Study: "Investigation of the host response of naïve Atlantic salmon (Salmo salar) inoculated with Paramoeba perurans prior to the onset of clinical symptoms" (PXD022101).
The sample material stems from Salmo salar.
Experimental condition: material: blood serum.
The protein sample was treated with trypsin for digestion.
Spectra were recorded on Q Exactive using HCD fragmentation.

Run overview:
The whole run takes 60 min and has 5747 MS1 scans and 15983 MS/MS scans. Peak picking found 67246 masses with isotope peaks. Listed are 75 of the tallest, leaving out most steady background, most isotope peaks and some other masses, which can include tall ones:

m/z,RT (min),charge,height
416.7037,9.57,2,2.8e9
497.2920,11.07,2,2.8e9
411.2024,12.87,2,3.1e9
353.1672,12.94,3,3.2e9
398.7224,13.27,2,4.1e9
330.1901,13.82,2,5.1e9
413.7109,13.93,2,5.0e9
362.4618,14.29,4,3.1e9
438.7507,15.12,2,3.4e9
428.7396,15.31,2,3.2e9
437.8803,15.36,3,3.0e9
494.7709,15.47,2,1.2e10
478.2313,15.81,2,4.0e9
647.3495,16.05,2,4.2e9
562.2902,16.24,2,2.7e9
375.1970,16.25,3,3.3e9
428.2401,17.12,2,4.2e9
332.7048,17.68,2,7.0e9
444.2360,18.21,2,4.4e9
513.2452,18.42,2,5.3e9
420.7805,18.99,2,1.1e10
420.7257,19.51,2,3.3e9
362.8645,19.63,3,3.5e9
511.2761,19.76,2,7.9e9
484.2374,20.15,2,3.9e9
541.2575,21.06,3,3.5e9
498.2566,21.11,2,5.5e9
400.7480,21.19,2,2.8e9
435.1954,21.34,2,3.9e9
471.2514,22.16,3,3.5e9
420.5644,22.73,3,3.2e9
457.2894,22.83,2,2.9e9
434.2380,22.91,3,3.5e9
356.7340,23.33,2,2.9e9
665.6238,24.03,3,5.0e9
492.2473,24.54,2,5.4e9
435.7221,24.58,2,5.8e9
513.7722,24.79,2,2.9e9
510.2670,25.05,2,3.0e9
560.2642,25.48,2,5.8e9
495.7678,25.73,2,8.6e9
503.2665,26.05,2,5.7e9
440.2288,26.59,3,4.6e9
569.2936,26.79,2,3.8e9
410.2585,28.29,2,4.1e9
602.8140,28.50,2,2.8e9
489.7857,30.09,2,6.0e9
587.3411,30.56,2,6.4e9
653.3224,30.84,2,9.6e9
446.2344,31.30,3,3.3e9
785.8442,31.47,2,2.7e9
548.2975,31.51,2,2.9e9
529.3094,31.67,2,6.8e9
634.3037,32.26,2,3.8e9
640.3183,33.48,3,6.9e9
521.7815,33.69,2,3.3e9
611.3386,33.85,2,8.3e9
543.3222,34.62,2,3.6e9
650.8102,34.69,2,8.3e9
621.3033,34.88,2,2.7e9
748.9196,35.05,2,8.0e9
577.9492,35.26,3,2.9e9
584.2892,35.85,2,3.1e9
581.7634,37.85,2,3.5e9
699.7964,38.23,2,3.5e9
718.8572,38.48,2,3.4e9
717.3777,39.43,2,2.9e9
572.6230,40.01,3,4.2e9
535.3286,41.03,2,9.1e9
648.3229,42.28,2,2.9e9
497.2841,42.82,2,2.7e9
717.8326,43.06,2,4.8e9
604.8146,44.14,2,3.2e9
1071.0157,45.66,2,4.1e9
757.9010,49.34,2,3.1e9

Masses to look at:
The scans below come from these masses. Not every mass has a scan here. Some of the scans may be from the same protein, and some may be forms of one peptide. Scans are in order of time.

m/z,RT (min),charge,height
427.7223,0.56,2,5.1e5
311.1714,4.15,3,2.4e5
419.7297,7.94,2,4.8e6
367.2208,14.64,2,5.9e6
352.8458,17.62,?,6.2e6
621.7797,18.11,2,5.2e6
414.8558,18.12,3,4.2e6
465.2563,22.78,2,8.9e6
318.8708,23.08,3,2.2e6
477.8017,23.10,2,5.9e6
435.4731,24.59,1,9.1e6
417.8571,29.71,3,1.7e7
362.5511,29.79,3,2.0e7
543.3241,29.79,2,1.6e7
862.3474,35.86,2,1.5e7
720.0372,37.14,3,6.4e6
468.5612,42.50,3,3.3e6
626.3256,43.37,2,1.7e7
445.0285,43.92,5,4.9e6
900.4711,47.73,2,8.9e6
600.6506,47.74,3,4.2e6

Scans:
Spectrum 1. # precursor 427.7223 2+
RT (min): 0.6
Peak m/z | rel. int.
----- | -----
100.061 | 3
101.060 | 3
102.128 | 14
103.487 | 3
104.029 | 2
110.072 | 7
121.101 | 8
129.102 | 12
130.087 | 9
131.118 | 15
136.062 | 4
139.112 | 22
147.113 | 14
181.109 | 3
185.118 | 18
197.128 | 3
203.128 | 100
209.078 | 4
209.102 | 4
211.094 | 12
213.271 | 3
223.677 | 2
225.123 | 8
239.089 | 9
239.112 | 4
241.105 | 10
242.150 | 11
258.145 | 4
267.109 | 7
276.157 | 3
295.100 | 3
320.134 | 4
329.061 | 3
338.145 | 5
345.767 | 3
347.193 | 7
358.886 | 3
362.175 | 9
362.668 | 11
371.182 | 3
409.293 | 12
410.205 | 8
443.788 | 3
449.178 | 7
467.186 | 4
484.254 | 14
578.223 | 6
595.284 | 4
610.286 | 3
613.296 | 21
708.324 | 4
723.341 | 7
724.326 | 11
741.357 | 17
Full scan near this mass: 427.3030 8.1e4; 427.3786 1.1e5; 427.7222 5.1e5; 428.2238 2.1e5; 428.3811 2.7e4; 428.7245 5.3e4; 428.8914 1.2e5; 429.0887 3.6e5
Proposed peptide: IQEHAEK, very strong
Peak assignments:
110.072 → immonium H
129.102 → y1-18
130.087 → y1-17
147.113 → y1
225.123 → b2-17
242.150 → b2
258.145 → y2-18
276.157 → y2
320.134 → internal-EHA-18
338.145 → internal-EHA
347.193 → y3
362.175 → y6-18(2+)
362.668 → y6-17(2+)
371.182 → y6(2+)
467.186 → internal-EHAE
484.254 → y4
595.284 → y5-18
613.296 → y5
708.324 → b6
723.341 → y6-18
724.326 → y6-17
741.357 → y6

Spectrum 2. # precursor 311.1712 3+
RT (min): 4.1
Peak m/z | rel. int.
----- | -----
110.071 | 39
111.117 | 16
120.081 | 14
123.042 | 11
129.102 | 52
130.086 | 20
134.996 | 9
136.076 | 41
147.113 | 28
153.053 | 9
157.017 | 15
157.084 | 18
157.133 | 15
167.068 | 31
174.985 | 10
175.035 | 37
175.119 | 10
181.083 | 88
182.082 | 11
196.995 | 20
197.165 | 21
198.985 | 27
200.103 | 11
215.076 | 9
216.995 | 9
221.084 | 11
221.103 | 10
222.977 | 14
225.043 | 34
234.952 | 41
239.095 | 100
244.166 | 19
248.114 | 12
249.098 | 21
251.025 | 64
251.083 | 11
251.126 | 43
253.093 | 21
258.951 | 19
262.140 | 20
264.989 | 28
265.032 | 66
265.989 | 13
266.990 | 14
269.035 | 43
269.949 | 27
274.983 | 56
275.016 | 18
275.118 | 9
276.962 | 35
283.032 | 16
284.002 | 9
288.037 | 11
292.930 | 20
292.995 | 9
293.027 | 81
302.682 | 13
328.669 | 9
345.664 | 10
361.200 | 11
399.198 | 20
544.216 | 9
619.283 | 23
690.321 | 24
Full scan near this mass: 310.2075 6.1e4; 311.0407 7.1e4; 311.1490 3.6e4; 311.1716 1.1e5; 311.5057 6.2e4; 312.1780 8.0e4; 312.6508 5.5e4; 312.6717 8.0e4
Proposed peptide: KIAGYHDK, strong
Peak assignments:
110.071 → immonium H
129.102 → y1-18
130.086 → y1-17
136.076 → immonium Y
147.113 → y1
200.103 → y3(2+)
262.140 → y2
345.664 → y6(2+)
399.198 → y3
619.283 → y5
690.321 → y6

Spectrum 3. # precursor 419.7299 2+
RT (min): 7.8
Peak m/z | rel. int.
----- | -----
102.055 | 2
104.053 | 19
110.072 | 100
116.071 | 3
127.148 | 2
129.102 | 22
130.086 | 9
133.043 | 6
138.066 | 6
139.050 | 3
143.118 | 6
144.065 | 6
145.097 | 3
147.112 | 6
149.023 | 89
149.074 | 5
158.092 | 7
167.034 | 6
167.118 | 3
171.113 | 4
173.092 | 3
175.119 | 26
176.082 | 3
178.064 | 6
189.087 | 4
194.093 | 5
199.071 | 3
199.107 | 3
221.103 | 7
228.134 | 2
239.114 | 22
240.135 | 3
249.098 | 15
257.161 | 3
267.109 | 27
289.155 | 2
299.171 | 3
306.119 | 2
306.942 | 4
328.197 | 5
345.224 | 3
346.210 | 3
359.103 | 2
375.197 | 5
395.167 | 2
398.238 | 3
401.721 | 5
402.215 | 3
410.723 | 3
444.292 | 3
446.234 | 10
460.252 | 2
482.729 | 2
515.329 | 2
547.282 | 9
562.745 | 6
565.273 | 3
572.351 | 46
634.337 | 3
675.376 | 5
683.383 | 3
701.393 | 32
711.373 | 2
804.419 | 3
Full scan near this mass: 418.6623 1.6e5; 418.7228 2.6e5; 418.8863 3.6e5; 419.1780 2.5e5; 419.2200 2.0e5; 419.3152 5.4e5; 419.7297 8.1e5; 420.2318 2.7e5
Proposed peptide: HEGAVAVR, very strong
Peak assignments:
102.055 → immonium E
110.072 → immonium H
143.118 → internal-AV-28
158.092 → y1-17
171.113 → internal-AV
175.119 → y1
228.134 → internal-GAV
239.114 → a2
249.098 → b2-18
257.161 → y2-17
267.109 → b2
299.171 → internal-GAVA
306.119 → b3-18
328.197 → y3-17
345.224 → y3
395.167 → b4
410.723 → prec-18(2+)
444.292 → y4
515.329 → y5
565.273 → b6
572.351 → y6
683.383 → y7-18
701.393 → y7

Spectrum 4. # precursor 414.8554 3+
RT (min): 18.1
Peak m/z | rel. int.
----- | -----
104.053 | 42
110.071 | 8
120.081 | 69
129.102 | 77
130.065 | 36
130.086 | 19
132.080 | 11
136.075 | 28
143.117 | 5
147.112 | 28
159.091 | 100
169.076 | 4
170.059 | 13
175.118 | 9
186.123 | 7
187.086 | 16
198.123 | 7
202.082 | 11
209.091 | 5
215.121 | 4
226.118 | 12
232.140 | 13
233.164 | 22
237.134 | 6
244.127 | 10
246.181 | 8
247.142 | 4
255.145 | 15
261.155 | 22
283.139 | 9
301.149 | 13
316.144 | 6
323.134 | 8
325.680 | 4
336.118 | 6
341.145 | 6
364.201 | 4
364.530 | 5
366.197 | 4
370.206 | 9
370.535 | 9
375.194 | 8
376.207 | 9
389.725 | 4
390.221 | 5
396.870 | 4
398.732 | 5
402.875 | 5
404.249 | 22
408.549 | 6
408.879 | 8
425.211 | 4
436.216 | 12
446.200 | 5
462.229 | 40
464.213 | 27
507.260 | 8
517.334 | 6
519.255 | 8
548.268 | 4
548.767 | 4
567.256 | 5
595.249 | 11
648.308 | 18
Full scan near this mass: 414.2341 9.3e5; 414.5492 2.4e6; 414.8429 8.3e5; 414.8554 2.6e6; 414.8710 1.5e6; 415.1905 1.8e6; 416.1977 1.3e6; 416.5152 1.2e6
Proposed peptide: KGDYMWSNNK, very strong
Peak assignments:
104.053 → immonium M
129.102 → y1-18
130.086 → y1-17
136.075 → immonium Y
147.112 → y1
159.091 → immonium W
186.123 → b2
202.082 → internal-SN
244.127 → y2-17
261.155 → y2
283.139 → b3-18
301.149 → b3
316.144 → y5-17(2+)
336.118 → internal-GDY
375.194 → y3
436.216 → a4
446.200 → b4-18
462.229 → y4
464.213 → b4
567.256 → a5
595.249 → b5
648.308 → y5

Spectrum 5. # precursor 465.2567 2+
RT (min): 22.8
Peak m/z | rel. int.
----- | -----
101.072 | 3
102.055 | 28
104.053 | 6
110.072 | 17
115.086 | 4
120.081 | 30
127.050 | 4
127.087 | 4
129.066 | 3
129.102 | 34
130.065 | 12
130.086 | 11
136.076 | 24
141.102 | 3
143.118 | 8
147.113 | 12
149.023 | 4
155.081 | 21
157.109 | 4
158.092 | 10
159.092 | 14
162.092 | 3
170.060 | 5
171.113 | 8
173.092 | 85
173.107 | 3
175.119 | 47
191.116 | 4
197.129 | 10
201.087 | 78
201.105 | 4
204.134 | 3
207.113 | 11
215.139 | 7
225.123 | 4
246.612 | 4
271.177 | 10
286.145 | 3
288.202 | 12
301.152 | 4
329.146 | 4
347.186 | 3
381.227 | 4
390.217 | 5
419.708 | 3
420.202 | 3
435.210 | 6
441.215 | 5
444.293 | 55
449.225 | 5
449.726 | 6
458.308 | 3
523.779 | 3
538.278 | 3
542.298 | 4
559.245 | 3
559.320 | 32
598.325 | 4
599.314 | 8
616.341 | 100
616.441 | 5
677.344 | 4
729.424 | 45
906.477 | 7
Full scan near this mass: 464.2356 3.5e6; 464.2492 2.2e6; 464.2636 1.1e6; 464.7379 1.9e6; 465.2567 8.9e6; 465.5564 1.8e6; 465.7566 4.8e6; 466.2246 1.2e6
Proposed peptide: AEIGN(deam)GVLR, very strong
Peak assignments:
102.055 → immonium E
143.118 → internal-IG-28
157.109 → y1-18
158.092 → y1-17
171.113 → internal-IG
173.092 → a2
175.119 → y1
201.087 → b2
271.177 → y2-17
288.202 → y2
329.146 → internal-GN(deam)GV
444.293 → y4
542.298 → y5-17
559.320 → y5
599.314 → y6-17
616.341 → y6
729.424 → y7

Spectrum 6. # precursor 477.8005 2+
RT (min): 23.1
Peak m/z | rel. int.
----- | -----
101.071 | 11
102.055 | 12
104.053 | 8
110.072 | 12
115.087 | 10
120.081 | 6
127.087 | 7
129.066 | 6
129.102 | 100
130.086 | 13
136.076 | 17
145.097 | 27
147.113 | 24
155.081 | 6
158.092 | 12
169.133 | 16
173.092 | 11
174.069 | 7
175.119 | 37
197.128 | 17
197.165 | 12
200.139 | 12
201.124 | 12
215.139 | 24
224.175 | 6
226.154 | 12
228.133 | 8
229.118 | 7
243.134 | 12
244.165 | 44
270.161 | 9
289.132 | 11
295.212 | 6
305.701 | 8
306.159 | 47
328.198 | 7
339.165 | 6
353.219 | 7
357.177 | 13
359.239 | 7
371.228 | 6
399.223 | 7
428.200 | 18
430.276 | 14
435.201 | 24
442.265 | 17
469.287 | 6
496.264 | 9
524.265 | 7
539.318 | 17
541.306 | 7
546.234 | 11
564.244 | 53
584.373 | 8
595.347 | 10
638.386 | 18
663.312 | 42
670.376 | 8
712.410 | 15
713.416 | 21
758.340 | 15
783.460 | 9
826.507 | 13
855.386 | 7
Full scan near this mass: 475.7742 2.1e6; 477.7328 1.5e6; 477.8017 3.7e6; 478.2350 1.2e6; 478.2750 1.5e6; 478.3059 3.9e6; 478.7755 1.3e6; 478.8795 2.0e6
Proposed peptide: KLEVQLPK, strong
Peak assignments:
101.071 → immonium Q
102.055 → immonium E
129.102 → y1-18
130.086 → y1-17
147.113 → y1
224.175 → b2-18
226.154 → y2-18
244.165 → y2
353.219 → b3-18
371.228 → b3
469.287 → prec-17(2+)
584.373 → y5
713.416 → y6
826.507 → y7

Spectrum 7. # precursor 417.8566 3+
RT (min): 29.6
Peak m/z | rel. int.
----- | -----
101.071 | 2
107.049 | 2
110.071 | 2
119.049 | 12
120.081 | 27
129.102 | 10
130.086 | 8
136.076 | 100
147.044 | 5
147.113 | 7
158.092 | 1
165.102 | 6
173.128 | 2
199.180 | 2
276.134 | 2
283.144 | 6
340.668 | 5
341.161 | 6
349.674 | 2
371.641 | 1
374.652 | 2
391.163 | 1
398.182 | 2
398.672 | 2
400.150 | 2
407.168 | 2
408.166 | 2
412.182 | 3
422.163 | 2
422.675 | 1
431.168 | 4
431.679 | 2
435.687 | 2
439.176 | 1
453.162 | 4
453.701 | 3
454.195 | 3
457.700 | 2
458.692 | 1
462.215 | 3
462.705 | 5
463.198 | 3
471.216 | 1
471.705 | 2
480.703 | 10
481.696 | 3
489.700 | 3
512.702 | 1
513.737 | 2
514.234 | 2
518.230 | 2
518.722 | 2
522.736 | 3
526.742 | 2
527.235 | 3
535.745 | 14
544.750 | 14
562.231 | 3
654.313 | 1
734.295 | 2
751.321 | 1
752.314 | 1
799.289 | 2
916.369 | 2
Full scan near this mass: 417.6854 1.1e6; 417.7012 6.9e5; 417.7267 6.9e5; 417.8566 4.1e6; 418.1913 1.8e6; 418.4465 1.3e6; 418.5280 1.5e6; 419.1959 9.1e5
Proposed peptide: unassigned

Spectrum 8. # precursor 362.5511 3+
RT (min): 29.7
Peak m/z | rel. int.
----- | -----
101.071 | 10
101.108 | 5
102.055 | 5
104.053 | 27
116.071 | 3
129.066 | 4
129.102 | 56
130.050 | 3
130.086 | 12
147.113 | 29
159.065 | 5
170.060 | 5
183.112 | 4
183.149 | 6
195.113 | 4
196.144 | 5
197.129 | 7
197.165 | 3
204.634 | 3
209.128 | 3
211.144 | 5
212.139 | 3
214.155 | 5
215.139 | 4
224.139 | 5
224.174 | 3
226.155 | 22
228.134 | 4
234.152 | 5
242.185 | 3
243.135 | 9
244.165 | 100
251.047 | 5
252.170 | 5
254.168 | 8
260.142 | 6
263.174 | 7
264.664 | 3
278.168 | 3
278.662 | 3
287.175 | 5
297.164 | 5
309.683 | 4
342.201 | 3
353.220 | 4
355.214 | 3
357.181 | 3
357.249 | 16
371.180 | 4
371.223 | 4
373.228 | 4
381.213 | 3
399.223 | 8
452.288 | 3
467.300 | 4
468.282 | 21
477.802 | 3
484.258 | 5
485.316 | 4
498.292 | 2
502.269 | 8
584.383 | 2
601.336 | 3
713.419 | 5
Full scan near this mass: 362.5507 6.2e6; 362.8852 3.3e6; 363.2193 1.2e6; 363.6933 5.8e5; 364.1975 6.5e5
Against scan 6, the neutral mass is about 131.05 Da heavier. The peaks in common include that scan's y1, y2 and y6. Moved by the same mass: scan 6's b3 to 502.269 (b4 here).
Proposed peptide: MKLEVQLPK, very strong
Peak assignments:
101.071 → immonium Q
101.108 → immonium K
102.055 → immonium E
104.053 → immonium M
129.102 → y1-18
130.086 → y1-17
147.113 → y1
183.149 → internal-LP-28
211.144 → internal-LP
215.139 → internal-LE-28
226.155 → y2-18
228.134 → internal-VQ
242.185 → internal-KL
243.135 → internal-LE
244.165 → y2
260.142 → b2
342.201 → internal-LEV
355.214 → b3-18
357.249 → y3
373.228 → b3
467.300 → y4-18
468.282 → y4-17
477.802 → y8(2+)
484.258 → b4-18
502.269 → b4
601.336 → b5
713.419 → y6

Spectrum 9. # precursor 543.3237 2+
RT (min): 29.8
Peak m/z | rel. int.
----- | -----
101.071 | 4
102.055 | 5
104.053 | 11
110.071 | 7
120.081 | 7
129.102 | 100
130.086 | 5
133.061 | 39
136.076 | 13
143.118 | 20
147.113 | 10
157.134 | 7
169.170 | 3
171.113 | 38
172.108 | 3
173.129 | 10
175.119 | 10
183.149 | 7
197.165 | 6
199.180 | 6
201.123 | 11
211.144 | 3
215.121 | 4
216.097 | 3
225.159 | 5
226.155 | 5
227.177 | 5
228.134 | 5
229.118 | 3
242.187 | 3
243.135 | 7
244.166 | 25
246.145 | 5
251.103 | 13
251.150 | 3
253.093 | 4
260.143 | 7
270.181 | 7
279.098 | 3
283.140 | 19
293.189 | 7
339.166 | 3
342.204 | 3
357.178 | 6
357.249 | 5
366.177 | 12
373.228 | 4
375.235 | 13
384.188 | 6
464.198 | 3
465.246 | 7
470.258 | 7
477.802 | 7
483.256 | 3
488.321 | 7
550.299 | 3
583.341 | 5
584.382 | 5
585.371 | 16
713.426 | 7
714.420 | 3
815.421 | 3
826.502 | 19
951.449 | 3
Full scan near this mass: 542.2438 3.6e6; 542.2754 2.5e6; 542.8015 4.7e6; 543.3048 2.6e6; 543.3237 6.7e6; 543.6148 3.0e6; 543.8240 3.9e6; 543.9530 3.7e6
Same neutral mass as scan 8, in a different charge state and at about the same time. Shared peaks include scan 8's b2, b3, y1, y2, y3, y6 and y8(2+).
Proposed peptide: MKLEVQLPK, very strong
Peak assignments:
101.071 → immonium Q
102.055 → immonium E
104.053 → immonium M
129.102 → y1-18
130.086 → y1-17
147.113 → y1
226.155 → y2-18
244.166 → y2
260.143 → b2
357.249 → y3
373.228 → b3
477.802 → y8(2+)
584.382 → y5
713.426 → y6
826.502 → y7

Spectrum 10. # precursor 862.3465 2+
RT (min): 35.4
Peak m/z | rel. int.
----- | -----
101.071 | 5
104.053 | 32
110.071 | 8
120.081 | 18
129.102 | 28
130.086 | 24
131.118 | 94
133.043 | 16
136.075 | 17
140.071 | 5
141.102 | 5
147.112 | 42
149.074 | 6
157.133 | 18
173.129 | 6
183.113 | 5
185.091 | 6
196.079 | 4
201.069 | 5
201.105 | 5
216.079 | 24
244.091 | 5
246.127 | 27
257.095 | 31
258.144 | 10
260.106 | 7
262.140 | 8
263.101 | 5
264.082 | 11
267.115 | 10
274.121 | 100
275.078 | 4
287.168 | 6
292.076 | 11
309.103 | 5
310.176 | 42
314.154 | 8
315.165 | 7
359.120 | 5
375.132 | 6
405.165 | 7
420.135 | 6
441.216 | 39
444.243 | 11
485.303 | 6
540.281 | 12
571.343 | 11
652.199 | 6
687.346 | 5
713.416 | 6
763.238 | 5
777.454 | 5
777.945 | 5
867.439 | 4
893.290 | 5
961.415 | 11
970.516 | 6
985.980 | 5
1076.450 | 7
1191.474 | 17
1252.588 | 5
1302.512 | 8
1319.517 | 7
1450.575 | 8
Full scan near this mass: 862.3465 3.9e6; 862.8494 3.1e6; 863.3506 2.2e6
Proposed peptide: LC(cam)MQDDC(cam)NFVMYK, very strong
Peak assignments:
101.071 → immonium Q
104.053 → immonium M
120.081 → immonium F
129.102 → y1-18
130.086 → y1-17
133.043 → immonium C(cam)
136.075 → immonium Y
147.112 → y1
244.091 → internal-QD
246.127 → a2
260.106 → internal-MQ
264.082 → internal-C(cam)M-28
274.121 → b2
275.078 → internal-C(cam)N
292.076 → internal-C(cam)M
310.176 → y2
359.120 → internal-QDD
375.132 → internal-MQD
405.165 → b3
420.135 → internal-C(cam)MQ
441.216 → y3
540.281 → y4
687.346 → y5
961.415 → y7
1076.450 → y8
1191.474 → y9
1302.512 → y10-17
1319.517 → y10
1450.575 → y11

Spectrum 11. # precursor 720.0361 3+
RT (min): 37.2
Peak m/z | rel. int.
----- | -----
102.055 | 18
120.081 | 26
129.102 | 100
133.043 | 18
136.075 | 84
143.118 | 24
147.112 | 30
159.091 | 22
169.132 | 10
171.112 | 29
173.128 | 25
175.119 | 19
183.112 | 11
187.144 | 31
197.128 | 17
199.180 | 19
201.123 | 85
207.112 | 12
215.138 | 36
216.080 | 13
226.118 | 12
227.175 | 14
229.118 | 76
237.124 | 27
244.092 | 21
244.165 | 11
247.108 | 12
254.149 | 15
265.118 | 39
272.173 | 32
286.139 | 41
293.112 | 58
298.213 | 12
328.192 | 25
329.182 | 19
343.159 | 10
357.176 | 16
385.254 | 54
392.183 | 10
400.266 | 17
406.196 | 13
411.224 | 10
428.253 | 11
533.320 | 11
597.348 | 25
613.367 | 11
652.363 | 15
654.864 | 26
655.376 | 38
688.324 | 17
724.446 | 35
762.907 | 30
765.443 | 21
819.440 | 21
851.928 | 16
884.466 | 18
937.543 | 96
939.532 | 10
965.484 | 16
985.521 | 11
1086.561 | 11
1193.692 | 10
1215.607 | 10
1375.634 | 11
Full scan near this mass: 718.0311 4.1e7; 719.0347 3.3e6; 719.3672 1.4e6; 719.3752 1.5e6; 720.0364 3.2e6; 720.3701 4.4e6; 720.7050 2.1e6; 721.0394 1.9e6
Proposed peptide: LGDAVTLIC(cam)ETTC(cam)PQVKPR, very strong
Peak assignments:
102.055 → immonium E
133.043 → immonium C(cam)
143.118 → a2
171.112 → b2
175.119 → y1
244.092 → internal-GDA
272.173 → y2
286.139 → b3
329.182 → a4
343.159 → internal-GDAV
357.176 → b4
400.266 → y3
652.363 → b7-18
688.324 → y11(2+)
724.446 → y6
765.443 → b8-18
851.928 → y14(2+)
884.466 → y7
985.521 → y8
1086.561 → y9
1215.607 → y10
1375.634 → y11
Another precursor seems to contribute: VEYELSEDGAKPQVLDLPR (3+), giving b2 229.118, y3 385.254, b3 392.183, y5 613.367, y8 937.543, y11 1193.692

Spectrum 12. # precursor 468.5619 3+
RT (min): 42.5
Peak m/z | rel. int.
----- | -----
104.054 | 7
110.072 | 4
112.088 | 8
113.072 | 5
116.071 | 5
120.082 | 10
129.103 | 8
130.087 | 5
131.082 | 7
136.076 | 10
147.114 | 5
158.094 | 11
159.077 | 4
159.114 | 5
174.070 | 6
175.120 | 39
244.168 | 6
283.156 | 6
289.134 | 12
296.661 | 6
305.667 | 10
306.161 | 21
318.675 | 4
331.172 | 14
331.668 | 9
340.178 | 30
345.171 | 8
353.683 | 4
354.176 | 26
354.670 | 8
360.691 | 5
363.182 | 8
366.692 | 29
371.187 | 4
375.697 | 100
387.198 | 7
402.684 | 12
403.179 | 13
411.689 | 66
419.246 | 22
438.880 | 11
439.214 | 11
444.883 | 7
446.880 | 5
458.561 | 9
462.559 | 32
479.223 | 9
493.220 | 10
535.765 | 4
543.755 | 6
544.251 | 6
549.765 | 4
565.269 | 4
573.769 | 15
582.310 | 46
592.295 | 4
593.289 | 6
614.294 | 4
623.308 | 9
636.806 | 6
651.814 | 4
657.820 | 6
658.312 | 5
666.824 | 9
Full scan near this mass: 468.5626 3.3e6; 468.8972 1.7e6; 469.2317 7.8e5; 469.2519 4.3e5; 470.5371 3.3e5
Proposed peptide: ASVALINDYIMR + a potassium ion in place of a proton (+37.956 Da) (site open), strong
Peak assignments:
104.054 → immonium M
112.088 → immonium R-17
131.082 → a2
136.076 → immonium Y
158.094 → y1-17
159.077 → b2
175.120 → y1
289.134 → y2-17
306.161 → y2
419.246 → y3
444.883 → y11(3+)
462.559 → prec-18(3+)
573.769 → y9(2+)
582.310 → y4
623.308 → y10(2+)
657.820 → y11-18(2+)
658.312 → y11-17(2+)
666.824 → y11(2+)

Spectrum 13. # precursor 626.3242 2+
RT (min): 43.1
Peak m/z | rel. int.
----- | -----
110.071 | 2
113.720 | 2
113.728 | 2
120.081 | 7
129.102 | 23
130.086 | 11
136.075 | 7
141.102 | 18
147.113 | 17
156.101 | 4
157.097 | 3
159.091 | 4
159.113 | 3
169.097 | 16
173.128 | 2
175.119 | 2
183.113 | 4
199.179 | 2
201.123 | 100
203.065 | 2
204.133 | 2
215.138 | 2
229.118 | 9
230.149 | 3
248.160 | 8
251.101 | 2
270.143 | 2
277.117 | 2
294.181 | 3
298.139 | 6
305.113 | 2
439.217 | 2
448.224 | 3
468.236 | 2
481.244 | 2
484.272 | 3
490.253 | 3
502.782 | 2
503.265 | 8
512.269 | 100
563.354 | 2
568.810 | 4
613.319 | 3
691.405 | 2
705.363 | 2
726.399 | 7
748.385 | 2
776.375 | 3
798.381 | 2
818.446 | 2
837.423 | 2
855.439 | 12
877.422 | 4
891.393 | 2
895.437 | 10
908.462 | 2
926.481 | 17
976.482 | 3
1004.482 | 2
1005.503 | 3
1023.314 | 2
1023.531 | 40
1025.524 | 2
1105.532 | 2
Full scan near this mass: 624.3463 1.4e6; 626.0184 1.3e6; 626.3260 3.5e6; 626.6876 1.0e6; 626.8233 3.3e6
Proposed peptide: DIPAEIETLTK with a sodium ion in place of a proton (+21.982 Da); the site is not settled, strong
Peak assignments:
129.102 → y1-18
130.086 → y1-17
141.102 → internal-PA-28
147.113 → y1
169.097 → internal-PA
201.123 → a2
215.138 → internal-TL
229.118 → b2
230.149 → y2-18
248.160 → y2
298.139 → internal-PAE
503.265 → y9-18(2+)
512.269 → y9(2+)
568.810 → y10(2+)
613.319 → y5
726.399 → y6
837.423 → y7-18
855.439 → y7
891.393 → b8
908.462 → y8-18
926.481 → y8
1004.482 → b9
1023.531 → y9
1105.532 → b10

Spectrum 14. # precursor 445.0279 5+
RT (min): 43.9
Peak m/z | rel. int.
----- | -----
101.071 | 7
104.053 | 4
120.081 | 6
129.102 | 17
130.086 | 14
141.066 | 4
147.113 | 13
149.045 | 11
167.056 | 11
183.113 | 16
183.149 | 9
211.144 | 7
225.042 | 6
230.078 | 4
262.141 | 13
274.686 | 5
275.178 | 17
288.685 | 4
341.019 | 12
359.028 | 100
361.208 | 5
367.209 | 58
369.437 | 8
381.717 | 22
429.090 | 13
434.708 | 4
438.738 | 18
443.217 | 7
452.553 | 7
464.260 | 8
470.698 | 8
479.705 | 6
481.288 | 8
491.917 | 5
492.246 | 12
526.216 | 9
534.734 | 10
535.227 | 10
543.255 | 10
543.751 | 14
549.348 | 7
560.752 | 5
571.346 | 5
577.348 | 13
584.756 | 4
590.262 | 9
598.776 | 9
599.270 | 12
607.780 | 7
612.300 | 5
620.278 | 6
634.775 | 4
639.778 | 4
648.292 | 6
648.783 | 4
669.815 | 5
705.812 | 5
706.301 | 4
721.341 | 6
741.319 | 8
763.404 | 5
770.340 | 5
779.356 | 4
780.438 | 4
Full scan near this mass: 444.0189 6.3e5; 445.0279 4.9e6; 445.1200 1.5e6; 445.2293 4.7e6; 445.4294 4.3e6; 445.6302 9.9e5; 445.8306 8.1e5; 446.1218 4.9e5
Proposed peptide: none found

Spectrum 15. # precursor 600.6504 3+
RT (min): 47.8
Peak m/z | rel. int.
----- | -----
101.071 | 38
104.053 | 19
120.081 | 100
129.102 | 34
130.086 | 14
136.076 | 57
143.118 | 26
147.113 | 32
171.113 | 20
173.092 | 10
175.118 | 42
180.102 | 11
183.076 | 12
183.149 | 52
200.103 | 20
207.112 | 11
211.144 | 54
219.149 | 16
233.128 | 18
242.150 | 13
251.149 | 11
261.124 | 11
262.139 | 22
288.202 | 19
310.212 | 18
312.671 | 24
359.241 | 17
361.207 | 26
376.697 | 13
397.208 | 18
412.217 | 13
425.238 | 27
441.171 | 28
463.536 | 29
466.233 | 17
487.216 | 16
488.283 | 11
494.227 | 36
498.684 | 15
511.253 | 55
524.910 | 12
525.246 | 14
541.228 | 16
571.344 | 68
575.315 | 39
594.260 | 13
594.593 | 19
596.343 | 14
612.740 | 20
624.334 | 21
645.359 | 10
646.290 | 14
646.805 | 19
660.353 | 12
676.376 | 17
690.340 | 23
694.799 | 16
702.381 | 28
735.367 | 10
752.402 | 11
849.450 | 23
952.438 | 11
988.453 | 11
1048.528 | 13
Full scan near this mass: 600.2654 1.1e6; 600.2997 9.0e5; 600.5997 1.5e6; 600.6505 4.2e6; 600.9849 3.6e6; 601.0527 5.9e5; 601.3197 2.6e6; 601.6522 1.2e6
Proposed peptide: PIADNLQAQFMPLVDK, very strong
Peak assignments:
101.071 → immonium Q
104.053 → immonium M
120.081 → immonium F
129.102 → y1-18
130.086 → y1-17
147.113 → y1
183.149 → a2
200.103 → internal-QA
211.144 → b2
242.150 → internal-LQ
262.139 → y2
310.212 → internal-PLV
361.207 → y3
397.208 → b4
425.238 → internal-PLVD
494.227 → b5-17
511.253 → b5
571.344 → y5
596.343 → a6
624.334 → b6
702.381 → y6
735.367 → b7-17
849.450 → y7

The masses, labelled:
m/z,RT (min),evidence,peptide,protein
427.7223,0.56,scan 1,IQEHAEK,AFP4
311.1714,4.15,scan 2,KIAGYHDK,serpina10b
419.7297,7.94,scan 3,HEGAVAVR,Vitamin K-dependent protein S isoform X1 (A0A1S3SYC9)
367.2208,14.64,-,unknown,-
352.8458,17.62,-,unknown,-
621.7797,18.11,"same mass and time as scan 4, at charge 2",KGDYMWSNNK,Mannose-specific lectin (A0A1S3QW80)
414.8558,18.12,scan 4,KGDYMWSNNK,Mannose-specific lectin (A0A1S3QW80)
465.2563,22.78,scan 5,AEIGN(deam)GVLR,Vitamin K-dependent protein S isoform X1 (A0A1S3SYC9)
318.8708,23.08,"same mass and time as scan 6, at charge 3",KLEVQLPK,serpina10b
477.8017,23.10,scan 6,KLEVQLPK,serpina10b
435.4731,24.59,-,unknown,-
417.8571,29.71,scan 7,unknown,-
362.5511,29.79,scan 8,MKLEVQLPK,serpina10b
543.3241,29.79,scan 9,MKLEVQLPK,serpina10b
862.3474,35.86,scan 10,LC(cam)MQDDC(cam)NFVMYK,Mannose-specific lectin (A0A1S3QW80)
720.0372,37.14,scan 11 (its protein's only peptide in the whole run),LGDAVTLIC(cam)ETTC(cam)PQVKPR,Uncharacterized protein isoform X1 (A0ABM3CBG6) (rests on one peptide)
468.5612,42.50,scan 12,"ASVALINDYIMR, carrying a potassium ion in place of a proton (+37.956 Da) at an undetermined site",serpina10b
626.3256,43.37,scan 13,"DIPAEIETLTK and a sodium ion in place of a proton (+21.982 Da), position not fixed by the fragments",AFP4
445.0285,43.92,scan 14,unknown,-
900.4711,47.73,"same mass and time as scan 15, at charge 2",PIADNLQAQFMPLVDK,AFP4
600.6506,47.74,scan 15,PIADNLQAQFMPLVDK,AFP4

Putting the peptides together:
- Scans 1, 13 and 15: 3 peptides of Type-4 ice-structuring protein LS-12 (AFP4, B5XDA4). These scans cover residues 26-36, 72-78 and 96-111 of its 145 residues.
- Scans 2, 6, 8, 9 and 12: 4 peptides of Protein Z-dependent protease inhibitor (serpina10b, A0A1S3SPJ9). These scans cover residues 46-53, 158-169 and 290-298 of its 402 residues.
- Scans 3 and 5: 2 peptides of Vitamin K-dependent protein S isoform X1 (LOC106612582, A0A1S3SYC9). These scans cover residues 154-161 and 179-187 of its 428 residues.
- Scans 4 and 10: 2 peptides of Mannose-specific lectin (LOC106597230, A0A1S3QW80). These scans cover residues 14-23 and 57-69 of its 118 residues.